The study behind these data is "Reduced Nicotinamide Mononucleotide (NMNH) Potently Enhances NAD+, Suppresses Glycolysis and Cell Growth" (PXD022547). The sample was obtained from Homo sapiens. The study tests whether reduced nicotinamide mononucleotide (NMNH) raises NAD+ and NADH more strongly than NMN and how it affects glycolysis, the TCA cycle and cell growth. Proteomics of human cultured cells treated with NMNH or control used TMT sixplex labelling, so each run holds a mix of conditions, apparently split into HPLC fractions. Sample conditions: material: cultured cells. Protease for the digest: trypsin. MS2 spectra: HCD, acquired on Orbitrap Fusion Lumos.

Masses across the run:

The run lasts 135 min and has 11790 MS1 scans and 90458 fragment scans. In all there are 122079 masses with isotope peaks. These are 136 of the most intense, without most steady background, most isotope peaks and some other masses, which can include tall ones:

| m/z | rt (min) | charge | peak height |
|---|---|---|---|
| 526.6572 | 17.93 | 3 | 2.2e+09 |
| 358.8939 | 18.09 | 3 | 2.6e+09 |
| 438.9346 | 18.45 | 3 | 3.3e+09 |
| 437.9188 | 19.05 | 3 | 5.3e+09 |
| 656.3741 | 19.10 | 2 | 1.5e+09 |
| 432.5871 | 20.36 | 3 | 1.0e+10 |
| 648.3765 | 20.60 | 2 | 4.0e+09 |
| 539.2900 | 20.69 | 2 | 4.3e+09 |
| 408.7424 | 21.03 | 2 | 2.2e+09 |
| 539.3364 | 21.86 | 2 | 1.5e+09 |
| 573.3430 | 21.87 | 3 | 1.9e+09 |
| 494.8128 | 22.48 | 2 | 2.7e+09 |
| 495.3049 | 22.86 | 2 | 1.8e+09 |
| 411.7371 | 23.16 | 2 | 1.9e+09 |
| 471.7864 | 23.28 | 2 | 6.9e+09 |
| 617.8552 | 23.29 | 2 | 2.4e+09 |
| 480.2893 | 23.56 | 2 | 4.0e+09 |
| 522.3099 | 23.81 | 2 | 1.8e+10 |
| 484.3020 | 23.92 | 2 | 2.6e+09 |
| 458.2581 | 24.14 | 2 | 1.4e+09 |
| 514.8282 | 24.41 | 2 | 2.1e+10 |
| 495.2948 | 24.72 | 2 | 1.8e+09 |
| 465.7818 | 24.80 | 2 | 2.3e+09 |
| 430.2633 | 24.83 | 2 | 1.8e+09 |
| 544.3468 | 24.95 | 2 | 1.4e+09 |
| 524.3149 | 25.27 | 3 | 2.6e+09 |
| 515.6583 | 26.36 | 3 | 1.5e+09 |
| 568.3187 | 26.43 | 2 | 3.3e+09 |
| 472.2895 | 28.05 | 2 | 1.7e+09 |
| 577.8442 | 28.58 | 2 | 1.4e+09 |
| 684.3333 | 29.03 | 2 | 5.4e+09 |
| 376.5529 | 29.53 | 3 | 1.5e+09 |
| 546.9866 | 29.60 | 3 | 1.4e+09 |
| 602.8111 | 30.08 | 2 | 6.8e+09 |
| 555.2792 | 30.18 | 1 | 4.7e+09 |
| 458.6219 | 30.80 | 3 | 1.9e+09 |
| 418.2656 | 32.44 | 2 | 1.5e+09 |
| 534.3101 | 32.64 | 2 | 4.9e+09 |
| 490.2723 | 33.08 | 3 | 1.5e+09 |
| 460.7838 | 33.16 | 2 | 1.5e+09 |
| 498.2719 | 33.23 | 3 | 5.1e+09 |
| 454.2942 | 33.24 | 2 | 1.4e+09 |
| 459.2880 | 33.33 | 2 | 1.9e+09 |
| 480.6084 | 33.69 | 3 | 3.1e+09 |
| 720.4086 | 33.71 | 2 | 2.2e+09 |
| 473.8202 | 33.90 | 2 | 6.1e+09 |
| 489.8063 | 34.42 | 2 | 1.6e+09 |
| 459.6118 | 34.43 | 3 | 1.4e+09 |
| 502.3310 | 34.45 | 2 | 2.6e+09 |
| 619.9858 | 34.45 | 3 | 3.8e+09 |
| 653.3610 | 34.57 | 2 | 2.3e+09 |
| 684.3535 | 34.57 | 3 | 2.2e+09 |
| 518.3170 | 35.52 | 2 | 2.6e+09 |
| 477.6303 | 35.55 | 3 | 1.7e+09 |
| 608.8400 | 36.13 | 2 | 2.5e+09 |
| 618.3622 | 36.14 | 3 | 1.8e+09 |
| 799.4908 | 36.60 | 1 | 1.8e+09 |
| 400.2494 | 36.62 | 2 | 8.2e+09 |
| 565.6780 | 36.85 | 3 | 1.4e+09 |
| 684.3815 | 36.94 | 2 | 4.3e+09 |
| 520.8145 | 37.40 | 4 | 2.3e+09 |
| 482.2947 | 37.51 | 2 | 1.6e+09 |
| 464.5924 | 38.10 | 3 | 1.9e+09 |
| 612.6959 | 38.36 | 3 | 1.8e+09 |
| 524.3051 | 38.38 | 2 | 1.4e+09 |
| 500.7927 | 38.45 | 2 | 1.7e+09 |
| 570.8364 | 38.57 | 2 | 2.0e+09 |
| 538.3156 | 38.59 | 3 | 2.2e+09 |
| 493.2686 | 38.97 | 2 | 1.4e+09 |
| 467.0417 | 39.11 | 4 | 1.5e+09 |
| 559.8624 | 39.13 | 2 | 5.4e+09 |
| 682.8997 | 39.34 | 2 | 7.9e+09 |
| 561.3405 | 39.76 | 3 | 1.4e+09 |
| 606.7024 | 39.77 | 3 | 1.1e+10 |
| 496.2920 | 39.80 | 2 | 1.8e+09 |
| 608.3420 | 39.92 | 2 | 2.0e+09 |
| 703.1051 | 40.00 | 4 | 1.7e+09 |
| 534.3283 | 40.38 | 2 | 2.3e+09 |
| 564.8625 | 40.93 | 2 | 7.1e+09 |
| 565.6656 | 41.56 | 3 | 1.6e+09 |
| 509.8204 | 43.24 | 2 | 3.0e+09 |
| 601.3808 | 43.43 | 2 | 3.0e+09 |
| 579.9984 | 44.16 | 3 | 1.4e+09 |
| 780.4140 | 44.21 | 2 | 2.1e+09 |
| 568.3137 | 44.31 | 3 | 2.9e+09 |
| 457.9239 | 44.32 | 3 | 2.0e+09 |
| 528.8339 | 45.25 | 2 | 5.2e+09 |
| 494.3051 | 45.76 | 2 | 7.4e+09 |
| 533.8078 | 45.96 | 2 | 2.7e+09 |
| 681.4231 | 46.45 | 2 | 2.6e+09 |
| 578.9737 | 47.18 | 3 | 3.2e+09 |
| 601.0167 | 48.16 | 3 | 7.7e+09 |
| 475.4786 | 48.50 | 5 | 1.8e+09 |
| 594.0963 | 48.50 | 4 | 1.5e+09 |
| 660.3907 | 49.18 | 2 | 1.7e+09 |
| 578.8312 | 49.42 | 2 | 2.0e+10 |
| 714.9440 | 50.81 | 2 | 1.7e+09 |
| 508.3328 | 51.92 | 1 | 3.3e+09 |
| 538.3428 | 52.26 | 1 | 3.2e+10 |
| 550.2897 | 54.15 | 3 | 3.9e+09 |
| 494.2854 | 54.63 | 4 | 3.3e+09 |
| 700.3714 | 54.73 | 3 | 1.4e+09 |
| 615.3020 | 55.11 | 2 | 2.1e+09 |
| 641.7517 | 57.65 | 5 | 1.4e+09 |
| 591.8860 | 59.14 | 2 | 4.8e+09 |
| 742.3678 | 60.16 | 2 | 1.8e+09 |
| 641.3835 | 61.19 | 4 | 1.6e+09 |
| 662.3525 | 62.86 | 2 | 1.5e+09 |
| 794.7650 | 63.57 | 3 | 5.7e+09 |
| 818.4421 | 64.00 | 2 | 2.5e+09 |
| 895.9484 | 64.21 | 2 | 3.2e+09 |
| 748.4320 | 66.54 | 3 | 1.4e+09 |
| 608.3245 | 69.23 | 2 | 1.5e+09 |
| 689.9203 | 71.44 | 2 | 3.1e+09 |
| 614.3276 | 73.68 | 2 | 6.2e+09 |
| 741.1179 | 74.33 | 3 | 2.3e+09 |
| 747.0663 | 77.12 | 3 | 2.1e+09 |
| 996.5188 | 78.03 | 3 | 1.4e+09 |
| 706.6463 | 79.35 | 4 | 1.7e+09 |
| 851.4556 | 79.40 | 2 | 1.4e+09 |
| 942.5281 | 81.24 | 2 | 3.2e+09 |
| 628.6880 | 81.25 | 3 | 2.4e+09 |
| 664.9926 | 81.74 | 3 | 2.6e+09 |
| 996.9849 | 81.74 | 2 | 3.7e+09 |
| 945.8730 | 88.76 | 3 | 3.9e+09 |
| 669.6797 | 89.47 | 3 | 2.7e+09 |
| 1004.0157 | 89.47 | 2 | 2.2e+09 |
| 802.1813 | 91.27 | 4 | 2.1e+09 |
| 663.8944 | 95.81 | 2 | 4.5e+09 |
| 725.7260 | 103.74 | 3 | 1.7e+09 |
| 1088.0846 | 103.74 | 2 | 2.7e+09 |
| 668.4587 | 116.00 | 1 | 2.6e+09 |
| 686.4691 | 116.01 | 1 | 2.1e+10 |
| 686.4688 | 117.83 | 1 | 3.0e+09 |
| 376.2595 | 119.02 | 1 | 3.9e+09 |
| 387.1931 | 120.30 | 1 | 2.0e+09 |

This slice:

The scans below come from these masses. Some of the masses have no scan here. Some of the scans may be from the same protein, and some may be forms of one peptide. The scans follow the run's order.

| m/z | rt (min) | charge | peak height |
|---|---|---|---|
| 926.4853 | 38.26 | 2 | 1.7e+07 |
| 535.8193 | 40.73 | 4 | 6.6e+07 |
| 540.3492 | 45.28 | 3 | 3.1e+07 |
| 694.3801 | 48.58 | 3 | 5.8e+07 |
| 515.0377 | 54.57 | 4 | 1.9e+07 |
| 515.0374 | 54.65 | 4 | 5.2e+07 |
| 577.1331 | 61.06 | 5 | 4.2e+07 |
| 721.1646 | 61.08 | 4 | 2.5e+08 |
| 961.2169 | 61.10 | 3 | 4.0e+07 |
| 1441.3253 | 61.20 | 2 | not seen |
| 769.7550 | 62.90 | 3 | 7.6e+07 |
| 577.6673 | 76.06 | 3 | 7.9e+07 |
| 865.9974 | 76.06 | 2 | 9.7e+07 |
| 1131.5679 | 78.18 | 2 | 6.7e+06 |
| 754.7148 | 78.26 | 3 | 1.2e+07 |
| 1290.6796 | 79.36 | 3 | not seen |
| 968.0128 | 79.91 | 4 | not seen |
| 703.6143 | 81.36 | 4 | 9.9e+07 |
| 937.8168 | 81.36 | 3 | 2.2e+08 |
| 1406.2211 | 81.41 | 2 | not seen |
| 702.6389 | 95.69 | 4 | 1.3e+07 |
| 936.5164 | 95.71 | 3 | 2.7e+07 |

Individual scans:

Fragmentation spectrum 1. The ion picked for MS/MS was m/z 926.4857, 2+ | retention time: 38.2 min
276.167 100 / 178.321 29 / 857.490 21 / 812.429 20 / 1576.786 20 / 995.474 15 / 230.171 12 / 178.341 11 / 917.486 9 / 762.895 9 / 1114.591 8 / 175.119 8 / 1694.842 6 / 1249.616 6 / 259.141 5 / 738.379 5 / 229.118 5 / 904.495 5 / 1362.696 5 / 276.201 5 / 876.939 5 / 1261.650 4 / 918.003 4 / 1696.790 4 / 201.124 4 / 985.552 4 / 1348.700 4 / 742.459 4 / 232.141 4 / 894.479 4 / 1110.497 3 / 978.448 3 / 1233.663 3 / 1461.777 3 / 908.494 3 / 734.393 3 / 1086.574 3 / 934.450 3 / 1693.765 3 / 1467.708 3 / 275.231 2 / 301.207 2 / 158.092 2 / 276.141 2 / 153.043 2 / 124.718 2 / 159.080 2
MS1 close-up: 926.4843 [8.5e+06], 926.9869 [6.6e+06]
Matched peaks: y1 at 175.119 | y2 at 276.167 | y6 at 738.379 | y8 at 995.474 | y9 at 1110.497 | y10++ at 734.393 | y11++ at 762.895 | y12++ at 812.429 | y13++ at 876.939 | b2 at 229.118 | b5 at 742.459 | b6 at 857.490 | b7 at 985.552 | b8 at 1114.591 | b9 at 1261.650 | b10 at 1362.696 | b11 at 1461.777 | b12 at 1576.786 | y1-NH3 at 158.092 | y2-NH3 at 259.141 | y8-NH3 at 978.448 | a2 at 201.124 | a9 at 1233.663 | precursor-H2O++ at 917.486 | tag ion at 230.171
Proposed peptides:
1. VEVGK[TMT6plex]DQEFTVDTR (0.99)
From: Filamin-B (FLNB, O75369)

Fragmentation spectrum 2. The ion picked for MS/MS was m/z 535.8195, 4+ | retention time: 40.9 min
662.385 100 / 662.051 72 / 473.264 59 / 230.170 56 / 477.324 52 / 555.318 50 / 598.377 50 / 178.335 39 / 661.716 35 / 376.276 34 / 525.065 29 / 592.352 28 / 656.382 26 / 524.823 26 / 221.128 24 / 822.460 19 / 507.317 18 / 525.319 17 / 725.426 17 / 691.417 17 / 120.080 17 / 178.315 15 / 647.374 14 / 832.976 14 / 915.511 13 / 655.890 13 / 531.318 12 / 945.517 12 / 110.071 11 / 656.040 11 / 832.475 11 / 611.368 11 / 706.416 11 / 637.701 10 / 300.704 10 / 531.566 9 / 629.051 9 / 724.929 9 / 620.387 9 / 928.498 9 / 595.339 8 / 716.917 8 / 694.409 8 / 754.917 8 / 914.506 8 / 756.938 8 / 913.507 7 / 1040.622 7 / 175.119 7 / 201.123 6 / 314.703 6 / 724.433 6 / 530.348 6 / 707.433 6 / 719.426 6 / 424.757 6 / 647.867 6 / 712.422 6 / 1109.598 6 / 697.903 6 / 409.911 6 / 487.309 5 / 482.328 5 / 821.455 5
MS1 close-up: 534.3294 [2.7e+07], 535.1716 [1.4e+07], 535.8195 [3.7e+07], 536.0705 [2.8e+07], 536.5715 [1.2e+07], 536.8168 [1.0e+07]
Matched peaks: y1 at 376.276 | y2 at 477.324 | y3 at 592.352 | y4 at 691.417 | y6++ at 598.377 | y7++ at 655.890 | y8++ at 706.416 | y9++ at 756.938 | y10++ at 821.455 | b3++ at 314.703 | b6 at 945.517 | b6++ at 473.264 | b8++ at 725.426 | b10++ at 832.475 | b10+++ at 555.318 | y7-NH3++ at 647.374 | y8-NH3++ at 697.903 | b2-NH3 at 482.328 | b3-NH3 at 611.368 | b4-NH3 at 712.422 | b6-NH3 at 928.498 | b8-NH3++ at 716.917 | precursor-H2O++++ at 531.318 | precursor-NH3++++ at 531.566 | internal-DFK[TMT6plex]V at 719.426 | Imm-F at 120.080 | tag ion at 230.170 | b10++ 13C at 832.976
Proposed peptides:
1. [TMT6plex]-IRETTDFK[TMT6plex]VDTK[TMT6plex] (0.99)
From: Filamin-B (FLNB, O75369)

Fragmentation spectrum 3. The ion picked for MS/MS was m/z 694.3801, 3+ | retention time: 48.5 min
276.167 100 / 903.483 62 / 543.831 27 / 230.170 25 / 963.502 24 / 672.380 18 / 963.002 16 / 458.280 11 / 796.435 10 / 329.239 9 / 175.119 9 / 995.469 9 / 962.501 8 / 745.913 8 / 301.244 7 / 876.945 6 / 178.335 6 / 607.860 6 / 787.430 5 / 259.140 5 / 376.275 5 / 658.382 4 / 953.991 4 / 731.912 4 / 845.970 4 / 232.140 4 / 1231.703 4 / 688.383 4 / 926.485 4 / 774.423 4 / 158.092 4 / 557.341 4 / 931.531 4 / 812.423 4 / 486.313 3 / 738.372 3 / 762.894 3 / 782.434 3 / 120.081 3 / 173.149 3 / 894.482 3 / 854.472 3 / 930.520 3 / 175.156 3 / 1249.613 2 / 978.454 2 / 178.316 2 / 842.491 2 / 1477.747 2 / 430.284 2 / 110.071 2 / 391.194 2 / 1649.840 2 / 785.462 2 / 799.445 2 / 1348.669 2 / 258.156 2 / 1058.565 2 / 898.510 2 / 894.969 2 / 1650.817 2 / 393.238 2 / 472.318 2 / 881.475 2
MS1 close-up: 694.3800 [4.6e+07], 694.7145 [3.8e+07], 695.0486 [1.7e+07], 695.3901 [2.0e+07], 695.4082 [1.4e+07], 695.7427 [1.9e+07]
Against scan 1, the neutral mass is about 229.16 Da heavier. Recurring here: scan 1's y1, y2, y6, y8, y11++, y12++ and y13++. Shifted by that mass: that scan's b2 to 458.280.
Matched peaks: y1 at 175.119 | y2 at 276.167 | y3 at 391.194 | y6 at 738.372 | y8 at 995.469 | y11++ at 762.894 | y12++ at 812.423 | y13++ at 876.945 | b1 at 329.239 | b2 at 458.280 | b3 at 557.341 | b5++ at 486.313 | b6++ at 543.831 | b7++ at 607.860 | b8++ at 672.380 | b9++ at 745.913 | b10++ at 796.435 | b11++ at 845.970 | b12++ at 903.483 | b13++ at 953.991 | y1-NH3 at 158.092 | y2-H2O at 258.156 | y2-NH3 at 259.140 | y8-NH3 at 978.454 | b10-H2O++ at 787.430 | b12-H2O++ at 894.482 | b12-NH3++ at 894.969 | a1 at 301.244 | a2 at 430.284 | precursor-H2O+++ at 688.383 | Imm-F at 120.081 | tag ion at 230.170
Proposed peptides:
1. [TMT6plex]-VEVGK[TMT6plex]DQEFTVDTR (0.99)
From: Filamin-B (FLNB, O75369)

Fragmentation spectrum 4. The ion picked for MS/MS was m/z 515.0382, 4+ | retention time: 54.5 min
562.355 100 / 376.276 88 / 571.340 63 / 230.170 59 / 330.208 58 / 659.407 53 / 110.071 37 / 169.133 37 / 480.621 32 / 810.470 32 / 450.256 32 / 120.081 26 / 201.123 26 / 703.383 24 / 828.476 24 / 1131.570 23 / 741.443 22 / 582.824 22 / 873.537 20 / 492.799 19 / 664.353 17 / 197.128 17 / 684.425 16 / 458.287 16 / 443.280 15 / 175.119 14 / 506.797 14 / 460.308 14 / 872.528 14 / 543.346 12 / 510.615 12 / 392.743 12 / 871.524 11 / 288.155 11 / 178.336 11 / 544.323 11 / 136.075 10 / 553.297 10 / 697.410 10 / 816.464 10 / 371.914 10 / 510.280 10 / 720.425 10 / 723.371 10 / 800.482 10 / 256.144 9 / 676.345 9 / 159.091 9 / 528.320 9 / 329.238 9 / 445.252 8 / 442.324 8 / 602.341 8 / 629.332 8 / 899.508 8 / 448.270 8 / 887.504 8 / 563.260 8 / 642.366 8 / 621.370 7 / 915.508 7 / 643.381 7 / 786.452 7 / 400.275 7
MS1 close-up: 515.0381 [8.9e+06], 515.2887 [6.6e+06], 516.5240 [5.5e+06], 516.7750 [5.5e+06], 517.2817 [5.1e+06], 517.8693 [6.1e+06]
Matched peaks: y1 at 376.276 | y2 at 562.355 | y3 at 659.407 | y3++ at 330.208 | b2 at 197.128 | b5++ at 392.743 | b6 at 899.508 | b6++ at 450.256 | b7++ at 506.797 | b10++ at 664.353 | a2 at 169.133 | internal-TEK[TMT6plex]D at 703.383 | Imm-W at 159.091 | tag ion at 230.170
Proposed peptides:
1. PVTEK[TMT6plex]DLAEDAPWK[TMT6plex] (0.99)
From: Filamin-B (FLNB, O75369)

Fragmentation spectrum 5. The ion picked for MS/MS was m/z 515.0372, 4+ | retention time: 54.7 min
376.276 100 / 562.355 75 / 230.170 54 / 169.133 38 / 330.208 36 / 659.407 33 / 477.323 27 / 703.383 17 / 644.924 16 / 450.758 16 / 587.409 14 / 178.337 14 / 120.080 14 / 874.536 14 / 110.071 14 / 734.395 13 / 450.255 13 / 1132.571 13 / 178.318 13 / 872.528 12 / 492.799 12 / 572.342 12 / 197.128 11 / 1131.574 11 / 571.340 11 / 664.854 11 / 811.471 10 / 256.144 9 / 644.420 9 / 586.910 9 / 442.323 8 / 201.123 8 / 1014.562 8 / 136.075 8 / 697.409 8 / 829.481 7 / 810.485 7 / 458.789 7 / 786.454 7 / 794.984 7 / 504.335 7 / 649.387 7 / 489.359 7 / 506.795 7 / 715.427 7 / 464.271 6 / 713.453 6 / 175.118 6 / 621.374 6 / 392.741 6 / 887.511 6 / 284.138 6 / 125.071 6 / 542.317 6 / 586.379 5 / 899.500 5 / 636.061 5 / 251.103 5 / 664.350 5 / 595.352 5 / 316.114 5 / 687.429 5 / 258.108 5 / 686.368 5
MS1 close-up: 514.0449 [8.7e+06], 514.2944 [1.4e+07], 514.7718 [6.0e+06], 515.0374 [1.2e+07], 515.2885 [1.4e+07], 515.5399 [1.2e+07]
Same precursor as scan 4 and at about the same time. The peaks in common include that scan's b6, b6++, b7++, b10++, y1, y2, y3 and y3++.
Matched peaks: y1 at 376.276 | y2 at 562.355 | y3 at 659.407 | y3++ at 330.208 | b2 at 197.128 | b5++ at 392.741 | b6 at 899.500 | b6++ at 450.255 | b7++ at 506.795 | b8++ at 542.317 | b10++ at 664.350 | a2 at 169.133 | internal-AED at 316.114 | internal-K[TMT6plex]DL at 586.379 | internal-TEK[TMT6plex]D at 703.383 | tag ion at 230.170
Proposed peptides:
1. PVTEK[TMT6plex]DLAEDAPWK[TMT6plex] (0.99)
From: Filamin-B (FLNB, O75369)

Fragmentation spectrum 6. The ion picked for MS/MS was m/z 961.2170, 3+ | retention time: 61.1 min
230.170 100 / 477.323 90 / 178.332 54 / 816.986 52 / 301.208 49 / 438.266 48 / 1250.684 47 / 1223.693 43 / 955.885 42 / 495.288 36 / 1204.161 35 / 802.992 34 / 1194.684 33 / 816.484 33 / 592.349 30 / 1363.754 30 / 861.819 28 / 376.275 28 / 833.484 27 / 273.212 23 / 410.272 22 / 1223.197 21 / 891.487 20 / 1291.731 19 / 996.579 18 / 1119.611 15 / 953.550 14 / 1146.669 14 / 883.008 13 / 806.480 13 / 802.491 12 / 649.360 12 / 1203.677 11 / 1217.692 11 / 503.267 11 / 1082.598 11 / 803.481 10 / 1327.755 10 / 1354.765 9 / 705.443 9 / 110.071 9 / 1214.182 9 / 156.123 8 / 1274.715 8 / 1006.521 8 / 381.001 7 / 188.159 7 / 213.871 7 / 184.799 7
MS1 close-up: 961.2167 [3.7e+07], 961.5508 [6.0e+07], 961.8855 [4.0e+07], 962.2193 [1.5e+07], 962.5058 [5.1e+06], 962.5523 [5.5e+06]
Matched peaks: y1 at 376.275 | y2 at 477.323 | y4 at 705.443 | y5 at 806.480 | y6 at 953.550 | y7 at 1082.598 | y9 at 1250.684 | b1 at 301.208 | b2 at 438.266 | b3 at 495.288 | b4 at 592.349 | b5 at 649.360 | b7 at 891.487 | b9++ at 503.267 | b11 at 1217.692 | b12 at 1274.715 | b13++ at 816.484 | y20-NH3++ at 1214.182 | a1 at 273.212 | a2 at 410.272 | Imm-H at 110.071 | tag ion at 230.170 | b13++ 13C at 816.986
Proposed peptides:
1. [TMT6plex]-AHGPGLEGGLVGK[TMT6plex]PAEFTIDTK[TMT6plex] (0.99)
From: Filamin-B (FLNB, O75369)

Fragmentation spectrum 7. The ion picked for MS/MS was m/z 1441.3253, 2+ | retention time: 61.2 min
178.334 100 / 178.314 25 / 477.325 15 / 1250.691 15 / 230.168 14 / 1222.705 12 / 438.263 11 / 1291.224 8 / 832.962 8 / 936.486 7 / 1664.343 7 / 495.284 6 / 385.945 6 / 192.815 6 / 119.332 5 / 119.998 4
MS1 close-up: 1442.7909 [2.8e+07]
Same neutral mass as scan 6, at another charge and at about the same time. The peaks in common include scan 6's b2, b3, y2 and y9.
Matched peaks: y2 at 477.325 | y9 at 1250.691 | y20++ at 1222.705 | y21++ at 1291.224 | b2 at 438.263 | b3 at 495.284
Proposed peptides:
1. [TMT6plex]-AHGPGLEGGLVGK[TMT6plex]PAEFTIDTK[TMT6plex] (0.60)
2. another sequence or form (0.40)
From: Filamin-B (FLNB, O75369), if the peptide is right

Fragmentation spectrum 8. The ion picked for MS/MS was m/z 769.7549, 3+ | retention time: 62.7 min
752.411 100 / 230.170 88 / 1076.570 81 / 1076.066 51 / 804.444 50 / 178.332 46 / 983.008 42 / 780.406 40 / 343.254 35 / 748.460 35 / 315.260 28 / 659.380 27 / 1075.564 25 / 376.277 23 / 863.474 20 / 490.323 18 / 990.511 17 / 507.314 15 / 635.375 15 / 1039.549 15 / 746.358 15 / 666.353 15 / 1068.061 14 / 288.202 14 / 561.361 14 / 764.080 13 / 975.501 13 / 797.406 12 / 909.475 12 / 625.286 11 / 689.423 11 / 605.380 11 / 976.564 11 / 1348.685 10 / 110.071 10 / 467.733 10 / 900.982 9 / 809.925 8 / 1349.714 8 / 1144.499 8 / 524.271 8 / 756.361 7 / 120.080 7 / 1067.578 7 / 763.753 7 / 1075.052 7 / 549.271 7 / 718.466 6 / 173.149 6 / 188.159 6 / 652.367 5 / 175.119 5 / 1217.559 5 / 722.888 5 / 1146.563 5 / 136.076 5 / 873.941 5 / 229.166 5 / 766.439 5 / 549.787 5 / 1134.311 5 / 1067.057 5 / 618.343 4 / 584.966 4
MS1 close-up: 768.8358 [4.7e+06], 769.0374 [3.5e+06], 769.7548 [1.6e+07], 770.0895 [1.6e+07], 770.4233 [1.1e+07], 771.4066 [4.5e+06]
Matched peaks: y1 at 376.277 | y2 at 507.314 | y3 at 635.375 | y4 at 748.460 | y6 at 976.564 | y9++ at 659.380 | y11++ at 752.411 | y12++ at 809.925 | y14++ at 909.475 | y15++ at 983.008 | b1 at 343.254 | b2 at 490.323 | b3 at 561.361 | b4 at 689.423 | b5 at 804.444 | b7 at 990.511 | b10++ at 666.353 | b11++ at 722.888 | b12++ at 780.406 | b14++ at 900.982 | y3-NH3 at 618.343 | a1 at 315.260 | precursor-H2O+++ at 763.753 | precursor-NH3+++ at 764.080 | Imm-F at 120.080 | tag ion at 230.170
Proposed peptides:
1. [TMT6plex]-IFAQDGEGQRIDIQMK[TMT6plex] (0.99)
From: Filamin-B (FLNB, O75369)

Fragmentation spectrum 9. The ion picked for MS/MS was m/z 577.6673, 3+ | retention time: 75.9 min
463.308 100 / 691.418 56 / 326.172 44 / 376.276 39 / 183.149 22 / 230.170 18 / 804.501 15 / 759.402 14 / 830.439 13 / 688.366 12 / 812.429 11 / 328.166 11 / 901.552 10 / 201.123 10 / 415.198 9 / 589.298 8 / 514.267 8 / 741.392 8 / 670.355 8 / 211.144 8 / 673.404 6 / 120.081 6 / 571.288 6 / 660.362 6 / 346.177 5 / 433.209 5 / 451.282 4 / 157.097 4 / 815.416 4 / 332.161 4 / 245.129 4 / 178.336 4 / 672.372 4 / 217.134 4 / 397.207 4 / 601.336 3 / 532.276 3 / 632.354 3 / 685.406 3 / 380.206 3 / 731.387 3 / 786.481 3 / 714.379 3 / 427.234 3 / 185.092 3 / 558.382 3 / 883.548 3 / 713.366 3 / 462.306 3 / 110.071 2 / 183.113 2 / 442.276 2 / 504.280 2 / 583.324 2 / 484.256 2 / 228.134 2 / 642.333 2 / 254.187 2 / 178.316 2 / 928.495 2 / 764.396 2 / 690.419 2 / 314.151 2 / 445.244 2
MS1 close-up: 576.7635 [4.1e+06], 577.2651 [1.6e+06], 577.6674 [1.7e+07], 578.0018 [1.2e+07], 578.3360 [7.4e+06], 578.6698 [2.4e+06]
Matched peaks: y1 at 376.276 | y2 at 463.308 | y4 at 691.418 | y5 at 804.501 | y6 at 901.552 | y6++ at 451.282 | b2 at 185.092 | b3 at 332.161 | b4 at 433.209 | b5 at 532.276 | b6 at 589.298 | b7 at 688.366 | b8 at 759.402 | b9 at 830.439 | y3-H2O at 558.382 | y4-H2O at 673.404 | y6-H2O at 883.548 | y6-H2O++ at 442.276 | b3-H2O at 314.151 | b4-H2O at 415.198 | b5-H2O at 514.267 | b6-H2O at 571.288 | b7-H2O at 670.355 | b8-H2O at 741.392 | b9-H2O at 812.429 | a2 at 157.097 | a5 at 504.280 | internal-TV-H2O at 183.113 | internal-PL-CO at 183.149 | internal-TV at 201.123 | internal-PL at 211.144 | internal-PF-CO at 217.134 | internal-GVA at 228.134 | internal-PF at 245.129 | internal-PLD at 326.172 | internal-PFT-H2O at 328.166 | internal-PFT at 346.177 | internal-APLD at 397.207 | internal-PFTV at 445.244 | internal-PFTVGV at 601.336 | Imm-F at 120.081 | tag ion at 230.170
Proposed peptides:
1. SPFTVGVAAPLDLSK[TMT6plex] (0.99)
From: Filamin-B (FLNB, O75369)

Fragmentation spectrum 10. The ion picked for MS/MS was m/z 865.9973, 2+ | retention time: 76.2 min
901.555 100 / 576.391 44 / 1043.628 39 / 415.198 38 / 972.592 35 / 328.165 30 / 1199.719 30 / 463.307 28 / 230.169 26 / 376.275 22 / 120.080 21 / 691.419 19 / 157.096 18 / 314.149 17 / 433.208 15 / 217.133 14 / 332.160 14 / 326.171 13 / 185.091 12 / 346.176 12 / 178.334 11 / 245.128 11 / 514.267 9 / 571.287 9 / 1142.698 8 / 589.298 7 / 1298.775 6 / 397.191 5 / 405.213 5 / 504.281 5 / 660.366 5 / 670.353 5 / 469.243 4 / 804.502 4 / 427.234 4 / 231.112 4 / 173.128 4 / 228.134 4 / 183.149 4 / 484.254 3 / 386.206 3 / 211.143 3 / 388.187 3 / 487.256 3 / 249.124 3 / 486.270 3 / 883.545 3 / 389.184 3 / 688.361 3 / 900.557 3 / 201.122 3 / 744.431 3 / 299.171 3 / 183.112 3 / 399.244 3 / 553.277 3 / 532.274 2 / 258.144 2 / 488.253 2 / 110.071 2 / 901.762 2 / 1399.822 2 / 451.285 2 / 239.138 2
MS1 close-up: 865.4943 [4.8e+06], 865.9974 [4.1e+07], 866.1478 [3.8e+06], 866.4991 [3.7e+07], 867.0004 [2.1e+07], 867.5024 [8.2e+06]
The same neutral mass as scan 9, at another charge and at about the same time. Recurring here: that scan's b5, b6, b7, y1, y2, y4, y5 and y6.
Matched peaks: y1 at 376.275 | y2 at 463.307 | y3 at 576.391 | y4 at 691.419 | y5 at 804.502 | y6 at 901.555 | y7 at 972.592 | y8 at 1043.628 | y9 at 1142.698 | y10 at 1199.719 | b2 at 185.091 | b3 at 332.160 | b4 at 433.208 | b5 at 532.274 | b6 at 589.298 | b7 at 688.361 | y6-H2O at 883.545 | b3-H2O at 314.149 | b4-H2O at 415.198 | b5-H2O at 514.267 | b6-H2O at 571.287 | b7-H2O at 670.353 | a2 at 157.096 | a4 at 405.213 | a5 at 504.281 | internal-TV-CO at 173.128 | internal-TV-H2O at 183.112 | internal-PL-CO at 183.149 | internal-TV at 201.122 | internal-PL at 211.143 | internal-PF-CO at 217.133 | internal-GVA at 228.134 | internal-FT-H2O at 231.112 | internal-PF at 245.128 | internal-FT at 249.124 | internal-TVG at 258.144 | internal-GVAA at 299.171 | internal-PLD at 326.171 | internal-PFT-H2O at 328.165 | internal-PFT at 346.176 | Imm-F at 120.080 | tag ion at 230.169
Proposed peptides:
1. SPFTVGVAAPLDLSK[TMT6plex] (0.99)
From: Filamin-B (FLNB, O75369)

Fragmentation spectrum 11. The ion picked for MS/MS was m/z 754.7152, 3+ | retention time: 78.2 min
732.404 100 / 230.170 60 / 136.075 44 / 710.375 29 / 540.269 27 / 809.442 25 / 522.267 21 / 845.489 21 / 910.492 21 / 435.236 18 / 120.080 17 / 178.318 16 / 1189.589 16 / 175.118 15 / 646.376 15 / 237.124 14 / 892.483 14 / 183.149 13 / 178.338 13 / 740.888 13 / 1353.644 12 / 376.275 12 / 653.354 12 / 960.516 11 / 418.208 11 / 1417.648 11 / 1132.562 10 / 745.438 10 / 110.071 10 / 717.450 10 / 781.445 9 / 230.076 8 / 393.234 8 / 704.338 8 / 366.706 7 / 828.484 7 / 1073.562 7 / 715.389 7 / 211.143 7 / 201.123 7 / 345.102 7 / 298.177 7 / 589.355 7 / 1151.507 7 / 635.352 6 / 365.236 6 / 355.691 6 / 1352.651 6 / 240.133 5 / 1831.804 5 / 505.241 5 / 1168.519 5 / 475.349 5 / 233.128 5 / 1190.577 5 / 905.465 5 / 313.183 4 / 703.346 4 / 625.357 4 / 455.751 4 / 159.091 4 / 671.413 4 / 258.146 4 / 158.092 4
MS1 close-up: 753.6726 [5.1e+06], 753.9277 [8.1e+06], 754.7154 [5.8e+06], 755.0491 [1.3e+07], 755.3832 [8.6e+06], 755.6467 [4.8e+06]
Matched peaks: y1 at 175.118 | y3 at 435.236 | y4 at 522.267 | y5 at 635.352 | y6 at 732.404 | y6++ at 366.706 | y7 at 845.489 | y8 at 960.516 | y10 at 1132.562 | y11 at 1189.589 | y12 at 1352.651 | b1 at 393.234 | b2 at 540.269 | b3 at 653.354 | b4 at 710.375 | b5 at 809.442 | b6 at 910.492 | b7 at 1073.562 | b11 at 1417.648 | y1-NH3 at 158.092 | y3-NH3 at 418.208 | y4-NH3 at 505.241 | b3-CH4SO at 589.355 | b4-CH4SO at 646.376 | b6-H2O at 892.483 | a1 at 365.236 | a3 at 625.357 | a5 at 781.445 | internal-IP-CO at 183.149 | internal-VT at 201.123 | internal-IP at 211.143 | internal-GGD at 230.076 | internal-GVT-H2O at 240.133 | internal-GVT at 258.146 | internal-PLS at 298.177 | internal-GGDD at 345.102 | Imm-Y at 136.075 | tag ion at 230.170
Proposed peptides:
1. [TMT6plex]-YM[Oxidation]IGVTYGGDDIPLSPYR (0.99)
From: Filamin-B (FLNB, O75369)

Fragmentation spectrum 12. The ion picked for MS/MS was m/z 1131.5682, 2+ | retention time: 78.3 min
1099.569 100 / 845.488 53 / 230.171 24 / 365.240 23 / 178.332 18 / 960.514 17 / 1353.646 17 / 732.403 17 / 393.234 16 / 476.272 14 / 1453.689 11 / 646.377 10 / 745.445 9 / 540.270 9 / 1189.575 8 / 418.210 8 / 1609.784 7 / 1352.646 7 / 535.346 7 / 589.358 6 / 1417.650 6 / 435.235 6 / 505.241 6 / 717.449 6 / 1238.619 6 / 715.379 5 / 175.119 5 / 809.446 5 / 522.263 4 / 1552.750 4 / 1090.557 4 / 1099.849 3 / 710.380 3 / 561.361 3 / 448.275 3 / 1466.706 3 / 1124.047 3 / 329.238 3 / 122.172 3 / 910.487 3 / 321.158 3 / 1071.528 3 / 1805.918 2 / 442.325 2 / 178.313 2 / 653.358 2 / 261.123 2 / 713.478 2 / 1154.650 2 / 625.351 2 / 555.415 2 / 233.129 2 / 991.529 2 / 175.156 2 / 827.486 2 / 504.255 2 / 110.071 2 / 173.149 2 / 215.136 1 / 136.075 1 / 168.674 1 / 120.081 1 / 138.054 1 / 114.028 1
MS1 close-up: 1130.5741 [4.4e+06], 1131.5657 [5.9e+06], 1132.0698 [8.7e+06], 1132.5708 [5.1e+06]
Same neutral mass as scan 11, in a different charge state and at about the same time. The peaks in common include that scan's y1, y3, y4, y6, y7, y8, y11 and y12.
Matched peaks: y1 at 175.119 | y3 at 435.235 | y4 at 522.263 | y6 at 732.403 | y7 at 845.488 | y8 at 960.514 | y11 at 1189.575 | y12 at 1352.646 | y13 at 1453.689 | y14 at 1552.750 | y15 at 1609.784 | b1 at 393.234 | b2 at 540.270 | b3 at 653.358 | b4 at 710.380 | b5 at 809.446 | b6 at 910.487 | b11 at 1417.650 | y2-NH3 at 321.158 | y3-NH3 at 418.210 | y4-H2O at 504.255 | y4-NH3 at 505.241 | y6-NH3 at 715.379 | y7-H2O at 827.486 | b2-CH4SO at 476.272 | b3-CH4SO at 589.358 | b4-CH4SO at 646.377 | b5-CH4SO at 745.445 | b10-CH4SO at 1238.619 | b11-CH4SO at 1353.646 | a1 at 365.240 | a3 at 625.351 | precursor-CH4SO++ at 1099.569 | internal-PY-CO at 233.129 | internal-PY at 261.123 | Imm-Y at 136.075 | tag ion at 230.171
Proposed peptides:
1. [TMT6plex]-YM[Oxidation]IGVTYGGDDIPLSPYR (0.99)
From: Filamin-B (FLNB, O75369)

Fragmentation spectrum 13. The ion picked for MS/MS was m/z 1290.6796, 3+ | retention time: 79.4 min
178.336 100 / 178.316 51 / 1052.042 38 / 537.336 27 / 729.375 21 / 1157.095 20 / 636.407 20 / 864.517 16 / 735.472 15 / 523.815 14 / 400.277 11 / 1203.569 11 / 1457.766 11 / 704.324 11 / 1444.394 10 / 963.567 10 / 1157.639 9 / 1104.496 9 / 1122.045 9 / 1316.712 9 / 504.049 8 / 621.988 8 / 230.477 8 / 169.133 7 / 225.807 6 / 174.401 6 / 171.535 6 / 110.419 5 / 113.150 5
Matched peaks: y6 at 704.324 | y10 at 1104.496 | y11 at 1203.569 | y17++ at 1052.042 | y19++ at 1157.095 | b2 at 400.277 | b3 at 537.336 | b4 at 636.407 | b5 at 735.472 | b6 at 864.517 | b7 at 963.567 | b11 at 1457.766 | b11++ at 729.375 | b8-H2O++ at 523.815
Proposed peptides:
1. [TMT6plex]-GLHVVEVTYDDVPIPNSPFK[TMT6plex]VAVTEGC[Carbamidomethyl]QPSR picked at isotope +1 (0.90)
From: Filamin-B (FLNB, O75369)

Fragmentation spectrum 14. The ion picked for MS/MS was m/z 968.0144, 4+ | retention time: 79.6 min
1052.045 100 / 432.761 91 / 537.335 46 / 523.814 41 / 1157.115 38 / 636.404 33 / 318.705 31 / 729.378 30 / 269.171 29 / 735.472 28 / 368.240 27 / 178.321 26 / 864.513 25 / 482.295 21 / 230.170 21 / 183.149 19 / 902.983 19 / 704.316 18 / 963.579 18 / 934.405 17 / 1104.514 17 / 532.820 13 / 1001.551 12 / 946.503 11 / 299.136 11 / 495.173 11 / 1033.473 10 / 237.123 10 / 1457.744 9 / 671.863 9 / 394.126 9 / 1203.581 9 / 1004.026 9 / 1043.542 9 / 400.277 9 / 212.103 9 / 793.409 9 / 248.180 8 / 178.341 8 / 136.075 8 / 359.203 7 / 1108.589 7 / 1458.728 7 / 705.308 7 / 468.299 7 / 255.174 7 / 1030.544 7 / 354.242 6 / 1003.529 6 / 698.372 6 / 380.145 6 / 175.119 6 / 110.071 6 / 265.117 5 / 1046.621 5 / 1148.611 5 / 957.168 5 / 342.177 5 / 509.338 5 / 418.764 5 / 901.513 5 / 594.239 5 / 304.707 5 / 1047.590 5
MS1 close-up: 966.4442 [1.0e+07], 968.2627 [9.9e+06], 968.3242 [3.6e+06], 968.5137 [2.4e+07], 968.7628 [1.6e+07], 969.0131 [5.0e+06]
Matched peaks: y1 at 175.119 | y3 at 359.203 | y6 at 704.316 | y8 at 934.405 | y9 at 1033.473 | y10 at 1104.514 | y11 at 1203.581 | y14++ at 902.983 | y15++ at 946.503 | y16++ at 1003.529 | y17++ at 1052.045 | y18++ at 1108.589 | y19++ at 1157.115 | b2 at 400.277 | b3 at 537.335 | b3++ at 269.171 | b4 at 636.404 | b4++ at 318.705 | b5 at 735.472 | b5++ at 368.240 | b6 at 864.513 | b6++ at 432.761 | b7 at 963.579 | b7++ at 482.295 | b8++ at 532.820 | b10++ at 671.863 | b11 at 1457.744 | b11++ at 729.378 | y3-NH3 at 342.177 | y17-NH3++ at 1043.542 | y19-NH3++ at 1148.611 | b8-H2O at 1046.621 | b8-H2O++ at 523.814 | a3 at 509.338 | internal-PN at 212.103 | internal-TY-CO at 237.123 | internal-TY at 265.117 | internal-PNS at 299.136 | internal-TYD at 380.145 | internal-YDD at 394.126 | internal-TYDD at 495.173 | Imm-H at 110.071 | Imm-Y at 136.075 | tag ion at 230.170 | y16++ 13C at 1004.026
Proposed peptides:
1. [TMT6plex]-GLHVVEVTYDDVPIPNSPFK[TMT6plex]VAVTEGC[Carbamidomethyl]QPSR (0.99)
From: Filamin-B (FLNB, O75369)

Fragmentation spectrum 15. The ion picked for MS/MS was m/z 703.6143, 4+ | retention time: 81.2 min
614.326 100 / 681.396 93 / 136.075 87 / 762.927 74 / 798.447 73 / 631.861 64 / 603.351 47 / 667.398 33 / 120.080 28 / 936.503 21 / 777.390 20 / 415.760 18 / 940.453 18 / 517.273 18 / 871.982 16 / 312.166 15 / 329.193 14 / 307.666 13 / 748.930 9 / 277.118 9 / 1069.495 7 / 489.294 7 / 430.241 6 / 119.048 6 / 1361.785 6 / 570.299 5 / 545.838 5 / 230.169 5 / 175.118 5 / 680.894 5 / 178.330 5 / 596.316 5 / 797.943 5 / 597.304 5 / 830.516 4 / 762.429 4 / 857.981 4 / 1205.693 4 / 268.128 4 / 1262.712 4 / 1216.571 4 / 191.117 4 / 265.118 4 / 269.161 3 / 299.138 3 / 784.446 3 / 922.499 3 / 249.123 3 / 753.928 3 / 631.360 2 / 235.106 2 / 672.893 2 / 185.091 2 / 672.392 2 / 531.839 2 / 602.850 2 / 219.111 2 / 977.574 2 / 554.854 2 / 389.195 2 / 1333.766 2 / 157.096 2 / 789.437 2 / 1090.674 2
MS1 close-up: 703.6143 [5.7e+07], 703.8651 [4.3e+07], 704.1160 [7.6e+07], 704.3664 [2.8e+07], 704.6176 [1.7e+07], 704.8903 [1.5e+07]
Matched peaks: y1 at 175.118 | y3 at 329.193 | y4 at 430.241 | y5 at 517.273 | y6 at 614.326 | y6++ at 307.666 | y7 at 777.390 | y7++ at 389.195 | y8 at 940.453 | y9 at 1069.495 | y10 at 1216.571 | b3 at 830.516 | b3++ at 415.760 | b4 at 977.574 | b4++ at 489.294 | b5 at 1090.674 | b5++ at 545.838 | b6 at 1205.693 | b6++ at 603.351 | b7 at 1262.712 | b7++ at 631.861 | b8 at 1361.785 | b8++ at 681.396 | b9++ at 762.927 | b10++ at 798.447 | b11++ at 871.982 | b12++ at 936.503 | y3-NH3 at 312.166 | y6-H2O at 596.316 | y6-NH3 at 597.304 | b8-H2O++ at 672.392 | b9-H2O++ at 753.928 | b10-H2O++ at 789.437 | internal-GV at 157.096 | internal-PS at 185.091 | internal-AF-CO at 191.117 | internal-AF at 219.111 | internal-YA at 235.106 | internal-FE-CO at 249.123 | internal-FE at 277.118 | Imm-F at 120.080 | Imm-Y at 136.075 | tag ion at 230.169 | b8-H2O++ 13C at 672.893
Proposed peptides:
1. [TMT6plex]-QK[TMT6plex]DFLDGVYAFEYYPSTPGR (0.99)
From: Filamin-B (FLNB, O75369)

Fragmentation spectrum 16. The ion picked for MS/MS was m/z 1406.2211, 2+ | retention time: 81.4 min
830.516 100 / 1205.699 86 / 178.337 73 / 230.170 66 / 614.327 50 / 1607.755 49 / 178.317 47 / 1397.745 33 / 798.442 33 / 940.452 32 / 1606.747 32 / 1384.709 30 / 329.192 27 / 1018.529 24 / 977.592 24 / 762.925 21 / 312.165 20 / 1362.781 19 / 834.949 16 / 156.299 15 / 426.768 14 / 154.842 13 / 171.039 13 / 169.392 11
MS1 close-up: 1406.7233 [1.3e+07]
The same neutral mass as scan 15, in a different charge state and at about the same time. Recurring here: that scan's b3, b4, b6, b10++, y3, y6 and y8.
Matched peaks: y3 at 329.192 | y6 at 614.327 | y8 at 940.452 | y14 at 1606.747 | b3 at 830.516 | b4 at 977.592 | b6 at 1205.699 | b10++ at 798.442 | y3-NH3 at 312.165 | tag ion at 230.170 | y14 13C at 1607.755
Proposed peptides:
1. [TMT6plex]-QK[TMT6plex]DFLDGVYAFEYYPSTPGR (0.90)
From: Filamin-B (FLNB, O75369)

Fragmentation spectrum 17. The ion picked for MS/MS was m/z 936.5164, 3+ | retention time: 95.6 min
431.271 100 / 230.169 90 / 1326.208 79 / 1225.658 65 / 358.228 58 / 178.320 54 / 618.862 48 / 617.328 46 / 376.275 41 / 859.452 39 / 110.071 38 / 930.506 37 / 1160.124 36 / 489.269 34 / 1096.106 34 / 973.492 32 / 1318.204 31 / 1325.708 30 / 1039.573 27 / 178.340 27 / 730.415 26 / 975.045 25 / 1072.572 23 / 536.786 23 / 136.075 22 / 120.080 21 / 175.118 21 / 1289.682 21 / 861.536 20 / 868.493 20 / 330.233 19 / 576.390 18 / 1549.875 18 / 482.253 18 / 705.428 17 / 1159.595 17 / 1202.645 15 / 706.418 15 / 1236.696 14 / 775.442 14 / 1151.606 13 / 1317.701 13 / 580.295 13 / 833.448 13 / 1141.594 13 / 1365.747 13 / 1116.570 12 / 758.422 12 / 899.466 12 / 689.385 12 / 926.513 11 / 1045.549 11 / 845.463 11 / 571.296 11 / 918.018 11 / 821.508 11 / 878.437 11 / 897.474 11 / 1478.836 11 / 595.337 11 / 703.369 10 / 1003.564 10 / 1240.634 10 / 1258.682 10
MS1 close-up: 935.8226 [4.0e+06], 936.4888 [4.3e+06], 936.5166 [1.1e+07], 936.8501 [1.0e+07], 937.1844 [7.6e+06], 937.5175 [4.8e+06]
Matched peaks: y1 at 376.275 | y3 at 576.390 | y4 at 705.428 | y5 at 861.536 | y5++ at 431.271 | y8 at 1236.696 | y8++ at 618.862 | y9 at 1365.747 | y10 at 1478.836 | y11 at 1549.875 | y11++ at 775.442 | y13++ at 868.493 | y14++ at 918.018 | y15++ at 975.045 | y16++ at 1039.573 | y17++ at 1096.106 | y18++ at 1160.124 | y19++ at 1225.658 | b1 at 358.228 | b2 at 489.269 | b3 at 617.328 | b4 at 730.415 | b5 at 859.452 | b6 at 973.492 | b7 at 1072.572 | b8 at 1159.595 | b9 at 1258.682 | b17++ at 1116.570 | b8-H2O at 1141.594 | b9-H2O at 1240.634 | a1 at 330.233 | precursor-H2O+++ at 930.506 | Imm-F at 120.080 | tag ion at 230.169
Proposed peptides:
1. [TMT6plex]-QMQLENVSVALEFLDRESIK[TMT6plex] (0.99)
From: Filamin-B (FLNB, O75369) (or a close relative)

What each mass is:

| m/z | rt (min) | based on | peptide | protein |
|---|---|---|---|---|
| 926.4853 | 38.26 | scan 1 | VEVGK[TMT6plex]DQEFTVDTR | FLNB |
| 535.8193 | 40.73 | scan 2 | [TMT6plex]-IRETTDFK[TMT6plex]VDTK[TMT6plex] | FLNB |
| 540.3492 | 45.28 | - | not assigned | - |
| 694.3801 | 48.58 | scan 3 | [TMT6plex]-VEVGK[TMT6plex]DQEFTVDTR | FLNB |
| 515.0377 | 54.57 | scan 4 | PVTEK[TMT6plex]DLAEDAPWK[TMT6plex] | FLNB |
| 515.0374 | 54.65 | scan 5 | PVTEK[TMT6plex]DLAEDAPWK[TMT6plex] | FLNB |
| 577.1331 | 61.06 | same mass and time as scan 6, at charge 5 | [TMT6plex]-AHGPGLEGGLVGK[TMT6plex]PAEFTIDTK[TMT6plex] | FLNB |
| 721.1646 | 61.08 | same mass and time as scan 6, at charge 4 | [TMT6plex]-AHGPGLEGGLVGK[TMT6plex]PAEFTIDTK[TMT6plex] | FLNB |
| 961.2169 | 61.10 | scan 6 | [TMT6plex]-AHGPGLEGGLVGK[TMT6plex]PAEFTIDTK[TMT6plex] | FLNB |
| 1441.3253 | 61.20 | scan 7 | [TMT6plex]-AHGPGLEGGLVGK[TMT6plex]PAEFTIDTK[TMT6plex] (uncertain) | FLNB, if the peptide is right |
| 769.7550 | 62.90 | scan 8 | [TMT6plex]-IFAQDGEGQRIDIQMK[TMT6plex] | FLNB |
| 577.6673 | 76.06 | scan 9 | SPFTVGVAAPLDLSK[TMT6plex] | FLNB |
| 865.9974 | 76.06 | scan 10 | SPFTVGVAAPLDLSK[TMT6plex] | FLNB |
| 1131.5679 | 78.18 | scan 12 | [TMT6plex]-YM[Oxidation]IGVTYGGDDIPLSPYR | FLNB |
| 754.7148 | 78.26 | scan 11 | [TMT6plex]-YM[Oxidation]IGVTYGGDDIPLSPYR | FLNB |
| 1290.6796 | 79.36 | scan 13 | [TMT6plex]-GLHVVEVTYDDVPIPNSPFK[TMT6plex]VAVTEGC[Carbamidomethyl]QPSR picked at isotope +1 | FLNB |
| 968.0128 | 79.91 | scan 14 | [TMT6plex]-GLHVVEVTYDDVPIPNSPFK[TMT6plex]VAVTEGC[Carbamidomethyl]QPSR | FLNB |
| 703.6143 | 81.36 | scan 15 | [TMT6plex]-QK[TMT6plex]DFLDGVYAFEYYPSTPGR | FLNB |
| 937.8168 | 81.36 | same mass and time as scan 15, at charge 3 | [TMT6plex]-QK[TMT6plex]DFLDGVYAFEYYPSTPGR | FLNB |
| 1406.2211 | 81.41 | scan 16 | [TMT6plex]-QK[TMT6plex]DFLDGVYAFEYYPSTPGR | FLNB |
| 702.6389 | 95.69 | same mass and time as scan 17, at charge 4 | [TMT6plex]-QMQLENVSVALEFLDRESIK[TMT6plex] | FLNB (or a close relative) |
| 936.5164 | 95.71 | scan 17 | [TMT6plex]-QMQLENVSVALEFLDRESIK[TMT6plex] | FLNB (or a close relative) |

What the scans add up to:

- Scans 1, 2, 3, 4, 5, 6, 8, 9, 10, 11, 12, 13, 14, 15, 16 and 17: 10 peptides of Filamin-B (FLNB, O75369). These scans cover residues 2-15, 74-93, 469-480, 503-522, 682-697, 932-946, 956-969, 1045-1066, 1300-1330 and 1588-1605 of its 2602 residues. 1 of the peptides could also come from a close relative. Scan 7 may belong here too.